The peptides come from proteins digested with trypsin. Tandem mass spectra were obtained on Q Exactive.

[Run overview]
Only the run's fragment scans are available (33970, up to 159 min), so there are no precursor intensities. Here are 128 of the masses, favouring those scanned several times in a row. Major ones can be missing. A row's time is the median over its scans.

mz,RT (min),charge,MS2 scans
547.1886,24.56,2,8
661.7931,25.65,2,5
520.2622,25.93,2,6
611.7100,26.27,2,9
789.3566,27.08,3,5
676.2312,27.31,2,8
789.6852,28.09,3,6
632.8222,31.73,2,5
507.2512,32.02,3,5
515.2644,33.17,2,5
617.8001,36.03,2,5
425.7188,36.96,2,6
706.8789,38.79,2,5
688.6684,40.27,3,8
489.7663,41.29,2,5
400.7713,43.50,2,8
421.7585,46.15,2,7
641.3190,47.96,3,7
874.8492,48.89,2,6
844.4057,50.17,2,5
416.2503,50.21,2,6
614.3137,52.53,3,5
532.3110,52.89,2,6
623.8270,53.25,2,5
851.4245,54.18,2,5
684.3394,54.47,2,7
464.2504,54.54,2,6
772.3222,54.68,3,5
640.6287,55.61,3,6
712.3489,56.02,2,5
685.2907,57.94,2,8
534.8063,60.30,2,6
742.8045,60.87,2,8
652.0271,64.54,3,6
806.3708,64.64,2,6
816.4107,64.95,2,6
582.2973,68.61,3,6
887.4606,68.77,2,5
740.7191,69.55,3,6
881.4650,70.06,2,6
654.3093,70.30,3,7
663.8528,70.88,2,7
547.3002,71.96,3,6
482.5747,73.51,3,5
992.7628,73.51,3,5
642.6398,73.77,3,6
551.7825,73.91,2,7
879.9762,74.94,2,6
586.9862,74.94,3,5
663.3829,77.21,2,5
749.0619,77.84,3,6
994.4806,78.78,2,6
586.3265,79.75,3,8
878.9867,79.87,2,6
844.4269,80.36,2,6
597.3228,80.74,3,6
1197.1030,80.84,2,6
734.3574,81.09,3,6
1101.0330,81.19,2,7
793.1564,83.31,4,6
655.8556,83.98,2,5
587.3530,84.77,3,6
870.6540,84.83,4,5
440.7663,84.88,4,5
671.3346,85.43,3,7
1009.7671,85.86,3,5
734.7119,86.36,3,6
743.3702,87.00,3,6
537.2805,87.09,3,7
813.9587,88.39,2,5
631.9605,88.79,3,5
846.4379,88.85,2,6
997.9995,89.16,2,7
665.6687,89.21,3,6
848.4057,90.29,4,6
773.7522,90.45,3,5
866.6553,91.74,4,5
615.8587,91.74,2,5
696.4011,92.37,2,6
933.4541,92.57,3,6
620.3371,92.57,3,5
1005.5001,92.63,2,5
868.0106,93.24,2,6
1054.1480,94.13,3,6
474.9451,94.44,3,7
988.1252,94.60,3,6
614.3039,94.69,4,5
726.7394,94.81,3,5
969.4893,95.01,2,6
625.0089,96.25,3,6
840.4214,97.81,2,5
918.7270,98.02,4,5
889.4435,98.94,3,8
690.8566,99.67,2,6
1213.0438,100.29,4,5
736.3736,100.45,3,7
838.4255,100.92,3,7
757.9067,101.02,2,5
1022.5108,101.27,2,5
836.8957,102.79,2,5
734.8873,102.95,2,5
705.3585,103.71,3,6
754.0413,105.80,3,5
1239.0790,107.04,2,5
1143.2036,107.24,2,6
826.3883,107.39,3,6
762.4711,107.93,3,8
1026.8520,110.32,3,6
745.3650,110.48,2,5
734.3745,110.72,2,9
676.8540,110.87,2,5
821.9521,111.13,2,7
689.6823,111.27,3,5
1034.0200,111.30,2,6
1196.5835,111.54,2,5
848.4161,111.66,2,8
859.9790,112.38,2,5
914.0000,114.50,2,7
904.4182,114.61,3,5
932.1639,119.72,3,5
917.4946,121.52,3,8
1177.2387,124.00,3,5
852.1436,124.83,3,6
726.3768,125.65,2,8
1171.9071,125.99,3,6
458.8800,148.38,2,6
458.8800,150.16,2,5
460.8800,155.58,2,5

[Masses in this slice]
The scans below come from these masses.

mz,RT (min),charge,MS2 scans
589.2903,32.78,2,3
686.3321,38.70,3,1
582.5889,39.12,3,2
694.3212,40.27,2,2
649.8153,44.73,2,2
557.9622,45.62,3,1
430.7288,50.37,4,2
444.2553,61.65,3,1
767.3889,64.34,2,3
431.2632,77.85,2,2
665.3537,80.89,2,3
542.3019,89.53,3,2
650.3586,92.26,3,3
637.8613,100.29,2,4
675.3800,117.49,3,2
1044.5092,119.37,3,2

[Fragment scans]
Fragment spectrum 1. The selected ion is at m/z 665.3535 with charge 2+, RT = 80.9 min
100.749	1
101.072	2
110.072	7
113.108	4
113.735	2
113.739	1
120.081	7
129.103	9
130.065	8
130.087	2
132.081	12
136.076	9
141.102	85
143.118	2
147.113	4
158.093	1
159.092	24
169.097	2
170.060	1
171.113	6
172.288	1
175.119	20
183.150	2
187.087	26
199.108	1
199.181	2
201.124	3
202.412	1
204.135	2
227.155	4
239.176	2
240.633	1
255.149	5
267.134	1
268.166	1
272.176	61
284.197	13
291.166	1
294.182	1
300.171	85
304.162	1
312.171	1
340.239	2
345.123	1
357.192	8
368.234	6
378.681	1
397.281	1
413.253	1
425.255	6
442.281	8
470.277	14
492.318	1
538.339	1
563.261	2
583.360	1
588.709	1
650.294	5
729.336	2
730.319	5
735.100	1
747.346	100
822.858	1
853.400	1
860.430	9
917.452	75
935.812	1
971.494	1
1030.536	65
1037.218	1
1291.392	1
Peak labels:
175.119 y1
304.162 y2
563.261 y4
650.294 y5
747.346 y6
860.430 y7
917.452 y8
1030.536 y9
300.171 b2
413.253 b3
470.277 b4
583.360 b5
158.093 y1-NH3
729.336 y6-H2O
730.319 y6-NH3
272.176 a2
442.281 a4
143.118 internal-IG-CO
171.113 internal-IG
268.166 internal-GLP
284.197 internal-IGL
345.123 internal-PSC(cam)
357.192 internal-WIG
159.092 imm(W)
Proposed peptide: LWIGLPSC(cam)VER, very strong

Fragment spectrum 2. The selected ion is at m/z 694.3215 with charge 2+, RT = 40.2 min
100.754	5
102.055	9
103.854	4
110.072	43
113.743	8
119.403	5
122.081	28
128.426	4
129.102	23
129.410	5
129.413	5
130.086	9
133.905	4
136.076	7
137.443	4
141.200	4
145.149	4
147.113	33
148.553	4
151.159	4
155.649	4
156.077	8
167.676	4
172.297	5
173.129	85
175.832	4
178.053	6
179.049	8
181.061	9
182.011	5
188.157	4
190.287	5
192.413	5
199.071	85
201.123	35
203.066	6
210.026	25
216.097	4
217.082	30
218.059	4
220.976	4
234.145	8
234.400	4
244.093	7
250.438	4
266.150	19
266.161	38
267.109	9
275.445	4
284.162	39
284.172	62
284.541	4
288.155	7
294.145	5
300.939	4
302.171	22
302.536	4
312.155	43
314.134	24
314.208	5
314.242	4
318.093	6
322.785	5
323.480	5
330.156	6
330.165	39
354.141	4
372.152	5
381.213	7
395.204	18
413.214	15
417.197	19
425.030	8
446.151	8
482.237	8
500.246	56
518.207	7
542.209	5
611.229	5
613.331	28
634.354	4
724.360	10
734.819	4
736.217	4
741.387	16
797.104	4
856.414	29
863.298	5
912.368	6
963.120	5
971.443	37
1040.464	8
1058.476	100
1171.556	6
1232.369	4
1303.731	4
Peak labels:
147.113 y1
284.172 y2
413.214 y3
500.246 y4
613.331 y5
741.387 y6
856.414 y7
971.443 y8
1058.476 y9
1171.556 y10
217.082 b2
330.165 b3
417.197 b4
129.102 y1-H2O
130.086 y1-NH3
266.161 y2-H2O
395.204 y3-H2O
482.237 y4-H2O
724.360 y6-NH3
1040.464 y9-H2O
199.071 b2-H2O
312.155 b3-H2O
102.055 a1
302.171 a3
173.129 internal-SL-CO
201.123 internal-SL
203.066 internal-SD
216.097 internal-DQ-CO
244.093 internal-DQ
267.109 internal-EH
288.155 internal-SLS
318.093 internal-SDD
354.141 internal-SEH
446.151 internal-SDDQ
110.072 imm(H)
Proposed peptide: (ac)-SSLSDDQISEHK, very strong

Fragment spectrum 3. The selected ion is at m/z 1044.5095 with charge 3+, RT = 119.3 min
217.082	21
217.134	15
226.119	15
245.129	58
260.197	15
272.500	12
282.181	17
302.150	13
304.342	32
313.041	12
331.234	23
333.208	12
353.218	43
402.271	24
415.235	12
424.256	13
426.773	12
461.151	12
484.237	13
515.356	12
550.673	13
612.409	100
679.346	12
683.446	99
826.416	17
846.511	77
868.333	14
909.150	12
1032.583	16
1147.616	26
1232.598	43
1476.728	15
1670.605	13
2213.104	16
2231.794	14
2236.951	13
Peak labels:
260.197 y2
331.234 y3
402.271 y4
515.356 y5
612.409 y6
683.446 y7
846.511 y8
1032.583 y9
1147.616 y10
1232.598 b10
1476.728 b12
226.119 b2-H2O
217.082 internal-SE
217.134 internal-PF-CO
245.129 internal-PF
282.181 internal-API
302.150 internal-PGF
353.218 internal-APIA
415.235 internal-PGFL
461.151 internal-SEED
679.346 internal-PGFLTY
Proposed peptide: DKPGFLTYFYPFYSEEDWYAPIAALK, strong

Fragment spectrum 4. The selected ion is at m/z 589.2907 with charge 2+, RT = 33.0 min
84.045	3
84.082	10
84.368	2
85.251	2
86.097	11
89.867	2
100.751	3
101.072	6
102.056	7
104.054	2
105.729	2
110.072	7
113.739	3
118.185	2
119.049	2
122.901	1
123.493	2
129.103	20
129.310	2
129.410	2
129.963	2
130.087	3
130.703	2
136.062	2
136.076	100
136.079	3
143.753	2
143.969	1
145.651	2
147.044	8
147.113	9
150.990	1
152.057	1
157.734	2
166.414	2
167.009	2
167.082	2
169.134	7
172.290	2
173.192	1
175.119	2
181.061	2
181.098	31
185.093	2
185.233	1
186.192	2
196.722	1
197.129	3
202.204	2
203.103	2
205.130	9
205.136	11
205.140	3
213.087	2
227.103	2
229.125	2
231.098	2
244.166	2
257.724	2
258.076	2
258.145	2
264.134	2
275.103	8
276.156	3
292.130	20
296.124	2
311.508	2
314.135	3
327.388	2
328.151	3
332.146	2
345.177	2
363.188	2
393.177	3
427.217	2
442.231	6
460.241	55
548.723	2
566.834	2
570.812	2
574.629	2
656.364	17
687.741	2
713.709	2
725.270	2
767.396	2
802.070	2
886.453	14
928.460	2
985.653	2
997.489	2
Peak labels:
147.113 y1
276.156 y2
363.188 y3
460.241 y4
656.364 y6
886.453 y8
292.130 b2
393.177 b3
129.103 y1-H2O
130.087 y1-NH3
258.145 y2-H2O
345.177 y3-H2O
442.231 y4-H2O
767.396 y7-H2O
997.489 y9-NH3
275.103 b2-NH3
264.134 a2
167.082 internal-PS-H2O
169.134 internal-PV-CO
185.093 internal-PS
197.129 internal-PV
203.103 internal-TE-CO
213.087 internal-TE-H2O
227.103 internal-EP
231.098 internal-TE
296.124 internal-PSE-H2O
314.135 internal-PSE
328.151 internal-TEP
427.217 internal-TEPV
84.045 imm(E-H2O)
84.082 imm(K-NH3)
101.072 imm(Q)
102.056 imm(E)
136.076 imm(Y)
Proposed peptide: YQTEPVPSEK, very strong

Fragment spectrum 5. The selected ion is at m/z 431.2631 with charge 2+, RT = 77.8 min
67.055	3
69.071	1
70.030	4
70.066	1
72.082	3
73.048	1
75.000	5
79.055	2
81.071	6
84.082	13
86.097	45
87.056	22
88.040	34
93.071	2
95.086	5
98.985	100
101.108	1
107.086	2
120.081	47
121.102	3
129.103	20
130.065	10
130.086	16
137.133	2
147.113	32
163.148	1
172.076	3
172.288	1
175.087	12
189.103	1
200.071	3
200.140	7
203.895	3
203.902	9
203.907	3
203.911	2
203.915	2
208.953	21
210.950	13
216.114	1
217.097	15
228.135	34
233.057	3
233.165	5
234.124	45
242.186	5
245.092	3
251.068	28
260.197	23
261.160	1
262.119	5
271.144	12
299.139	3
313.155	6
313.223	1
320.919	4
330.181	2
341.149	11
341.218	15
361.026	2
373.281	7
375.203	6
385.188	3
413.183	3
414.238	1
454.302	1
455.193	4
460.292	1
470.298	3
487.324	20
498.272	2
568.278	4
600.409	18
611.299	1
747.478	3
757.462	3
Peak labels:
147.113 y1
260.197 y2
373.281 y3
487.324 y4
600.409 y5
747.478 y6
262.119 b2
375.203 b3
129.103 y1-H2O
130.086 y1-NH3
242.186 y2-H2O
470.298 y4-NH3
245.092 b2-NH3
87.056 a1
234.124 a2
341.218 internal-LNI
454.302 internal-LNIL
84.082 imm(K-NH3)
86.097 imm(L/I)
101.108 imm(K)
120.081 imm(F)
Proposed peptide: NFLNILK, very strong

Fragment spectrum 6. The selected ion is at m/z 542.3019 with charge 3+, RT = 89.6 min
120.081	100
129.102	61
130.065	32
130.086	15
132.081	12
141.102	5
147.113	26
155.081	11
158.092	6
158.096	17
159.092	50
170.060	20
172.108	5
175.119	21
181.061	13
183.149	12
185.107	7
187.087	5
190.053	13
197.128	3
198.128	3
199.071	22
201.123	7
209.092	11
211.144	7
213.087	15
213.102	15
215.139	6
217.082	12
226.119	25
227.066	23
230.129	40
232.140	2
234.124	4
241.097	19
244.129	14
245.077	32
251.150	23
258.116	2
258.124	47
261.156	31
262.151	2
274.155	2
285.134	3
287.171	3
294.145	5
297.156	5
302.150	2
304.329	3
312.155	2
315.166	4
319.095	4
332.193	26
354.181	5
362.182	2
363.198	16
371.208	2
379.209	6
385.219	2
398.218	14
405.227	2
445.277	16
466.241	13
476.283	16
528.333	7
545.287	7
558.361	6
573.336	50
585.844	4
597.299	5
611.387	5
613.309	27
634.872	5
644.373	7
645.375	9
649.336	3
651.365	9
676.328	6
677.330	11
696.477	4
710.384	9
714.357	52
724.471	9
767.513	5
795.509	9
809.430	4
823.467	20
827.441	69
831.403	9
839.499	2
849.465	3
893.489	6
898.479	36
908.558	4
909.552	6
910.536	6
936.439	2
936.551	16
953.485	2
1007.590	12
Peak labels:
147.113 y1
261.156 y2
332.193 y3
445.277 y4
558.361 y5
528.333 y9^2
585.844 y10^2
245.077 b2
129.102 y1-H2O
130.086 y1-NH3
244.129 y2-NH3
315.166 y3-NH3
227.066 b2-H2O
936.439 b8-H2O
217.082 a2
Proposed peptide: EDLPDIRDLLLANK, very strong

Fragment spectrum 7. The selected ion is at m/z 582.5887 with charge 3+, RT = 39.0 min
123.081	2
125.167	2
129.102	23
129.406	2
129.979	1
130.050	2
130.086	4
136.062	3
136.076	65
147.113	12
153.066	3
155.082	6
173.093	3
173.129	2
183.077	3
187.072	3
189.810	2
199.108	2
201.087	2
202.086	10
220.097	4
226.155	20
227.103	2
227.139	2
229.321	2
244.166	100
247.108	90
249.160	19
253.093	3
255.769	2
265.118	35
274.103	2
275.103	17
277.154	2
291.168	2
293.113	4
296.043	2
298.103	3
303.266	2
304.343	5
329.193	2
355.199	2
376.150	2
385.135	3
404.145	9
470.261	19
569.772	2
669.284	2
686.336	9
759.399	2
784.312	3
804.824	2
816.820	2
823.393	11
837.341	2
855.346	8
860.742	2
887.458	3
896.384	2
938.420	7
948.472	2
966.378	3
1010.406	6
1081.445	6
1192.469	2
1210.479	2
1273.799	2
Peak labels:
147.113 y1
244.166 y2
470.261 y4
686.336 y6
823.393 y7
938.420 y8
569.772 y10^2
293.113 b2
129.102 y1-H2O
130.086 y1-NH3
226.155 y2-H2O
227.139 y2-NH3
355.199 y3-H2O
275.103 b2-H2O
404.145 b3-H2O
265.118 a2
173.093 internal-EA-CO
183.077 internal-EA-H2O
187.072 internal-AD
199.108 internal-EP-CO
201.087 internal-EA
227.103 internal-EP
253.093 internal-DH
274.103 internal-ADS
136.076 imm(Y)
Proposed peptide: EYEADSLDHSEPEPK, very strong

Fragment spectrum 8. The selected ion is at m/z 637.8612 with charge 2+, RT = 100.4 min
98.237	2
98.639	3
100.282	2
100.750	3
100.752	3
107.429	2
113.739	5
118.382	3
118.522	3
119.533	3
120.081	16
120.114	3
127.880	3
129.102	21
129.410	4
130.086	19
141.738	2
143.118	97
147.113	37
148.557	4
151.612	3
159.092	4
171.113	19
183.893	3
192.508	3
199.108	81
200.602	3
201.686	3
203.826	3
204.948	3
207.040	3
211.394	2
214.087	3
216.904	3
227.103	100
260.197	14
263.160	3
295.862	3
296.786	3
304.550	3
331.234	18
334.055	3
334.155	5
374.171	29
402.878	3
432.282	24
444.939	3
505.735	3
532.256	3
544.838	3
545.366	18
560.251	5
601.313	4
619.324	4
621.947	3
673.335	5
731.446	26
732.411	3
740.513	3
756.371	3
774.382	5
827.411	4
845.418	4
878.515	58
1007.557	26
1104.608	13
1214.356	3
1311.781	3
Peak labels:
147.113 y1
260.197 y2
331.234 y3
432.282 y4
545.366 y5
731.446 y6
878.515 y7
1007.557 y8
1104.608 y9
171.113 b2
129.102 y1-H2O
130.086 y1-NH3
143.118 a2
199.108 internal-PE-CO
227.103 internal-PE
334.155 internal-FW
374.171 internal-PEF
560.251 internal-PEFW
673.335 internal-PEFWL
774.382 internal-PEFWLT
120.081 imm(F)
159.092 imm(W)
Proposed peptide: GIPEFWLTALK, very strong

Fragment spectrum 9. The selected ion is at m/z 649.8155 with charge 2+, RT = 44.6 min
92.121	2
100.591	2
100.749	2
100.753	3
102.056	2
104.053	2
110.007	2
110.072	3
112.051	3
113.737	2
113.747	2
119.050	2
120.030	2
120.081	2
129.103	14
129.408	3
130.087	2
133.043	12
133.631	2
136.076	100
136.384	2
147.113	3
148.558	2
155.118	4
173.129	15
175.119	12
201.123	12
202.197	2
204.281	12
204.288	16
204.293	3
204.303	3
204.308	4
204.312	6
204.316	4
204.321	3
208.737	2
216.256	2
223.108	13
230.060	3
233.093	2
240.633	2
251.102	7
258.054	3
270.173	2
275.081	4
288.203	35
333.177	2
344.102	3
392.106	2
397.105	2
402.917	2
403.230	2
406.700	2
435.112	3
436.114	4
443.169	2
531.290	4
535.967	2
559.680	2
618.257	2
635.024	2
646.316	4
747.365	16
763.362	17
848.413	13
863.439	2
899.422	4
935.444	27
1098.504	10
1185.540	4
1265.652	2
Peak labels:
175.119 y1
288.203 y2
403.230 y3
531.290 y4
646.316 y5
747.365 y6
848.413 y7
935.444 y8
1098.504 y9
1185.540 y10
201.123 b2
173.129 a2
223.108 internal-SY-CO
233.093 internal-SY-H2O
251.102 internal-SY
136.076 imm(Y)
Proposed peptide: LSYSTTDQDLR, very strong

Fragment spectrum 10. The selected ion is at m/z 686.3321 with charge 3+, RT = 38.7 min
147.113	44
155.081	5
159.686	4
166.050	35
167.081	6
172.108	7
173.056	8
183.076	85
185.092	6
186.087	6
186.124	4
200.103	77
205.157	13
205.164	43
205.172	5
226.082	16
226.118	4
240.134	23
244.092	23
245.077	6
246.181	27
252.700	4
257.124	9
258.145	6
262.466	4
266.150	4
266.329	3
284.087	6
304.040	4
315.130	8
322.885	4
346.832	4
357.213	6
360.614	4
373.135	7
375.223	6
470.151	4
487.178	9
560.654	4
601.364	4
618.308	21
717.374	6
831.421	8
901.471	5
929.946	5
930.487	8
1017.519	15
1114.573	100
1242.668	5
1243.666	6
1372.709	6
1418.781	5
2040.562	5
Peak labels:
147.113 y1
246.181 y2
375.223 y3
618.308 y5
717.374 y6
831.421 y7
930.487 y8
1017.519 y9
1114.573 y10
1242.668 y11
200.103 b2
257.124 b3
357.213 y3-H2O
183.076 b2-NH3
172.108 a2
167.081 internal-PS-H2O
173.056 internal-GD
185.092 internal-PS
186.087 internal-QG
226.082 internal-EN-H2O
240.134 internal-EK-H2O
244.092 internal-EN
245.077 internal-DE
258.145 internal-EK
315.130 internal-ENA
373.135 internal-NEE
1243.666 y11 isotope
Proposed peptide: AQGDENAEKPSVNVNEEVK, very strong

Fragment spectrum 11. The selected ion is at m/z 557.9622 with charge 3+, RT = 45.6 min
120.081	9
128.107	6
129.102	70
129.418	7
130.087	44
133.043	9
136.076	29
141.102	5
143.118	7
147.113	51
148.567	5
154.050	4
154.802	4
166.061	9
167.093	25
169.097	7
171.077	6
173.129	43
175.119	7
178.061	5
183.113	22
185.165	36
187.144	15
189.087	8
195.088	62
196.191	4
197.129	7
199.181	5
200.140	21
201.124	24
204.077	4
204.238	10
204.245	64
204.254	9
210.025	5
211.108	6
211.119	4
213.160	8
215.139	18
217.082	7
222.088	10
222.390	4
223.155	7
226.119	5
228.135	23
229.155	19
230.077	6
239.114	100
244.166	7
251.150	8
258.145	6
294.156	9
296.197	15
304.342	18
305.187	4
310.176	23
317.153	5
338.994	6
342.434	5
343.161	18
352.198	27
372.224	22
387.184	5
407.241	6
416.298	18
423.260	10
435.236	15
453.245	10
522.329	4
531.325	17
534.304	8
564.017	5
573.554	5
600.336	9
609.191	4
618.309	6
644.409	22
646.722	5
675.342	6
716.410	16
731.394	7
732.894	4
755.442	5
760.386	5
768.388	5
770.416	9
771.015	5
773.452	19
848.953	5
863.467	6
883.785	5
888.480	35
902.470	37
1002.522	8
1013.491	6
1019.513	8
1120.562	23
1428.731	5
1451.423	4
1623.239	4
Peak labels:
147.113 y1
310.176 y2
423.260 y3
522.329 y4
716.410 y6
1019.513 y9
1120.562 y10
239.114 b2
352.198 b3
453.245 b4
768.388 b7
1013.491 b10
129.102 y1-H2O
130.087 y1-NH3
435.236 b4-H2O
534.304 b5-H2O
211.119 a2
294.156 internal-GHV
407.241 internal-GHVL
136.076 imm(Y)
Proposed peptide: THLTVTDSTGHVLYK, very strong

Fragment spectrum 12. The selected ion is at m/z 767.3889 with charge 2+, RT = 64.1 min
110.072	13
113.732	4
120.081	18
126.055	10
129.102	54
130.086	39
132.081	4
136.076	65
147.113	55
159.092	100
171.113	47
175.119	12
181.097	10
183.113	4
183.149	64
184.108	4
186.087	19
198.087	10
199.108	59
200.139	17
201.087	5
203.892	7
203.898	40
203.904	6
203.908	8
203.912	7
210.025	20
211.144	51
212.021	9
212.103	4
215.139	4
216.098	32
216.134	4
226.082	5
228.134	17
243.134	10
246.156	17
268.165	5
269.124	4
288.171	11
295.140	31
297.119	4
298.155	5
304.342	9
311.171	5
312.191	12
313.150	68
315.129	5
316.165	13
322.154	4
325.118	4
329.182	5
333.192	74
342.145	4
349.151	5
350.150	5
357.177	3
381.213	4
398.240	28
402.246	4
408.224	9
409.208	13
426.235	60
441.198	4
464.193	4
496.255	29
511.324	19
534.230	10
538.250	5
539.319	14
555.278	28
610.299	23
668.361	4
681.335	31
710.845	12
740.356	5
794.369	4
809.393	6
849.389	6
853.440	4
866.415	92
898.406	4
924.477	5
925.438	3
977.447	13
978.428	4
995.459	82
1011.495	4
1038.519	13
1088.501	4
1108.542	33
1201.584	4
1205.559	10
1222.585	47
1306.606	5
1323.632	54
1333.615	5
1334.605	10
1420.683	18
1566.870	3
Peak labels:
147.113 y1
333.192 y2
496.255 y3
610.299 y4
681.335 y5
809.393 y6
866.415 y7
995.459 y8
1108.542 y9
1222.585 y10
1323.632 y11
1420.683 y12
710.845 y12^2
211.144 b2
312.191 b3
426.235 b4
539.319 b5
668.361 b6
853.440 b8
924.477 b9
1038.519 b10
1201.584 b11
129.102 y1-H2O
130.086 y1-NH3
316.165 y2-NH3
849.389 y7-NH3
977.447 y8-H2O
978.428 y8-NH3
1205.559 y10-NH3
1306.606 y11-NH3
408.224 b4-H2O
409.208 b4-NH3
183.149 a2
398.240 a4
511.324 a5
171.113 internal-PT-CO
181.097 internal-PT-H2O
186.087 internal-GQ
198.087 internal-TN-H2O
199.108 internal-PT
200.139 internal-NL-CO
215.139 internal-LE-CO
216.098 internal-TN
228.134 internal-NL
243.134 internal-LE
295.140 internal-PTN-H2O
297.119 internal-EGQ-H2O
311.171 internal-TNL-H2O
313.150 internal-PTN
315.129 internal-EGQ
322.154 internal-YW-CO
329.182 internal-TNL
349.151 internal-ANY
350.150 internal-YW
357.177 internal-NLE
464.193 internal-NYW
555.278 internal-PTNLE
136.076 imm(Y)
159.092 imm(W)
Proposed peptide: IPTNLEGQANYWK, very strong

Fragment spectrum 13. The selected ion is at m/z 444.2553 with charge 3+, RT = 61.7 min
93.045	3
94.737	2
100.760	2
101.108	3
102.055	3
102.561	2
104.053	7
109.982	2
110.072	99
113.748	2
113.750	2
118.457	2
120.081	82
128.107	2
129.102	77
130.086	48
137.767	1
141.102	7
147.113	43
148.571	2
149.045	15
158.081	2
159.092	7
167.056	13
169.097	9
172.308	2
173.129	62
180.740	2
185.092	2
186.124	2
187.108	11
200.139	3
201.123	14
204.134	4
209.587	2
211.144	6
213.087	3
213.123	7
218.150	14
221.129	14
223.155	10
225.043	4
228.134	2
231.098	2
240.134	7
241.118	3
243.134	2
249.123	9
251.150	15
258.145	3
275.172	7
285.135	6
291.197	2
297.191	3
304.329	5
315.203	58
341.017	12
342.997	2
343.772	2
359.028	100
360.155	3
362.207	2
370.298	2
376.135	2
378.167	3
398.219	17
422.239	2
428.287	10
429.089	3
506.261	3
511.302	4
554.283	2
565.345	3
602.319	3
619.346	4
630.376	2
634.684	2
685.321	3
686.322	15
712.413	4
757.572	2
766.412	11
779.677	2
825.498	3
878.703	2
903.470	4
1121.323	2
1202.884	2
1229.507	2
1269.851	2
Peak labels:
147.113 y1
218.150 y2
315.203 y3
428.287 y4
565.345 y5
712.413 y6
825.498 y7
258.145 b2
506.261 b4
619.346 b5
766.412 b6
903.470 b7
129.102 y1-H2O
130.086 y1-NH3
200.139 y2-H2O
201.123 y2-NH3
297.191 y3-H2O
240.134 b2-H2O
241.118 b2-NH3
602.319 b5-NH3
101.108 a1
141.102 internal-PA-CO
169.097 internal-PA
211.144 internal-IP
213.087 internal-ET-H2O
221.129 internal-TF-CO
223.155 internal-HI-CO
231.098 internal-ET
249.123 internal-TF
251.150 internal-HI
285.135 internal-FH
360.155 internal-ETF-H2O
362.207 internal-TFL
378.167 internal-ETF
398.219 internal-LFH
511.302 internal-LFHI
102.055 imm(E)
110.072 imm(H)
120.081 imm(F)
Proposed peptide: KETFLFHIPAK, very strong

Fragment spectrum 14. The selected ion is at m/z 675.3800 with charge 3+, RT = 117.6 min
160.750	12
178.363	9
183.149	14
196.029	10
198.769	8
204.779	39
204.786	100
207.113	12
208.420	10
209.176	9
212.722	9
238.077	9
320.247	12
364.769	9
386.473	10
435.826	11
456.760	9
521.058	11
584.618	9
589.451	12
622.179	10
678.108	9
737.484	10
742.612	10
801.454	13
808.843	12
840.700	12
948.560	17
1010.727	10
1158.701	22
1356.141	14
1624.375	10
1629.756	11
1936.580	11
Peak labels: none made
Proposed peptide: no peptide assigned

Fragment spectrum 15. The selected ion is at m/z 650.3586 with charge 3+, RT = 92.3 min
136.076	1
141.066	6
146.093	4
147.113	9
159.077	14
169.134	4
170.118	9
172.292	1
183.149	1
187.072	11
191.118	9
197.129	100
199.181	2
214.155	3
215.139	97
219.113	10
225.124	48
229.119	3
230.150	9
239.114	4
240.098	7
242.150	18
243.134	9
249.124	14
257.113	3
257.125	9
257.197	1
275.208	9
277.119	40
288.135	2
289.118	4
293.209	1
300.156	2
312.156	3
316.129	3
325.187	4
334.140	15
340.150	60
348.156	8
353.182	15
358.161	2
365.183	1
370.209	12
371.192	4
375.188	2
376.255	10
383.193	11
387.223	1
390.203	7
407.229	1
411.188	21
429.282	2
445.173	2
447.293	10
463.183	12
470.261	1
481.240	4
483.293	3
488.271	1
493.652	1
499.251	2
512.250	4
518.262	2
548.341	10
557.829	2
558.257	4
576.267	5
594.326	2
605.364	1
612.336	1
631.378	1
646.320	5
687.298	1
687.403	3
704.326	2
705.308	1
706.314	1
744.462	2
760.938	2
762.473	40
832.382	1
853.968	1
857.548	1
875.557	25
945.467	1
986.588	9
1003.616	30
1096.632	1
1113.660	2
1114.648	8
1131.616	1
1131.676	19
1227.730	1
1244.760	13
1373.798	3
Peak labels:
147.113 y1
275.208 y2
376.255 y3
447.293 y4
548.341 y5
762.473 y7
875.557 y8
1003.616 y9
1131.676 y10
1244.760 y11
1373.798 y12
687.403 y12^2
760.938 y13^2
853.968 y15^2
243.134 b2
358.161 b3
576.267 b5
705.308 b6
257.197 y2-H2O
429.282 y4-H2O
631.378 y6-H2O
744.462 y7-H2O
857.548 y8-H2O
986.588 y9-NH3
1113.660 y10-H2O
1114.648 y10-NH3
557.829 y10-NH3^2
1227.730 y11-NH3
225.124 b2-H2O
340.150 b3-H2O
411.188 b4-H2O
558.257 b5-H2O
687.298 b6-H2O
215.139 a2
159.077 internal-DA-CO
187.072 internal-DA
191.118 internal-AF-CO
214.155 internal-LQ-CO
219.113 internal-AF
229.119 internal-ID
230.150 internal-TK
242.150 internal-LQ
249.124 internal-FE-CO
257.125 internal-QQ
277.119 internal-FE
300.156 internal-IDA
334.140 internal-DAF
348.156 internal-AFE
353.182 internal-ELQ-H2O
370.209 internal-LQQ
371.192 internal-ELQ
375.188 internal-TTAT
387.223 internal-LTTA
390.203 internal-FEL
463.183 internal-DAFE
483.293 internal-LQQI
499.251 internal-ELQQ
518.262 internal-FELQ
Proposed peptide: EIDAFELQQILTTATKK, very strong

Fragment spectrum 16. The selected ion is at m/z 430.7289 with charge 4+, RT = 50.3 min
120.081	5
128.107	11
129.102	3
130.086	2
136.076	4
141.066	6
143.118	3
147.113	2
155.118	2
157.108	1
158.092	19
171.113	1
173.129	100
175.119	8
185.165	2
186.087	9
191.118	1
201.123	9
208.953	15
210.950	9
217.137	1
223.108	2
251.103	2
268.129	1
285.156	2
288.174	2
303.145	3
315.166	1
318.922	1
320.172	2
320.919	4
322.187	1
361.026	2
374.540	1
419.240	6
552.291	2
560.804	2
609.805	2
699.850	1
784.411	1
Peak labels:
175.119 y1
322.187 y2
419.240 y3
288.174 y4^2
560.804 y8^2
201.123 b2
315.166 b3
157.108 y1-H2O
158.092 y1-NH3
784.411 y6-NH3
552.291 y8-NH3^2
609.805 y9-NH3^2
173.129 a2
143.118 internal-AV-CO
171.113 internal-AV
186.087 internal-NA
285.156 internal-NAV
320.172 internal-YR
120.081 imm(F)
136.076 imm(Y)
Proposed peptide: SINAVDYRPERPFR, very strong

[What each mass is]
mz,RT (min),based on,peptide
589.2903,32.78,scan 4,YQTEPVPSEK
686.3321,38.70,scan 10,AQGDENAEKPSVNVNEEVK
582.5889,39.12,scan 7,EYEADSLDHSEPEPK
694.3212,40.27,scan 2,(ac)-SSLSDDQISEHK
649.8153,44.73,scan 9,LSYSTTDQDLR
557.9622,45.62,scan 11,THLTVTDSTGHVLYK
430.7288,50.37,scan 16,SINAVDYRPERPFR
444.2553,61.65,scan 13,KETFLFHIPAK
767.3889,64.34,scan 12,IPTNLEGQANYWK
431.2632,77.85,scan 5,NFLNILK
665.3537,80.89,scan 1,LWIGLPSC(cam)VER
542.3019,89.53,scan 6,EDLPDIRDLLLANK
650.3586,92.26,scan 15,EIDAFELQQILTTATKK
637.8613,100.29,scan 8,GIPEFWLTALK
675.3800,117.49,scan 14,unknown
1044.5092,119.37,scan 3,DKPGFLTYFYPFYSEEDWYAPIAALK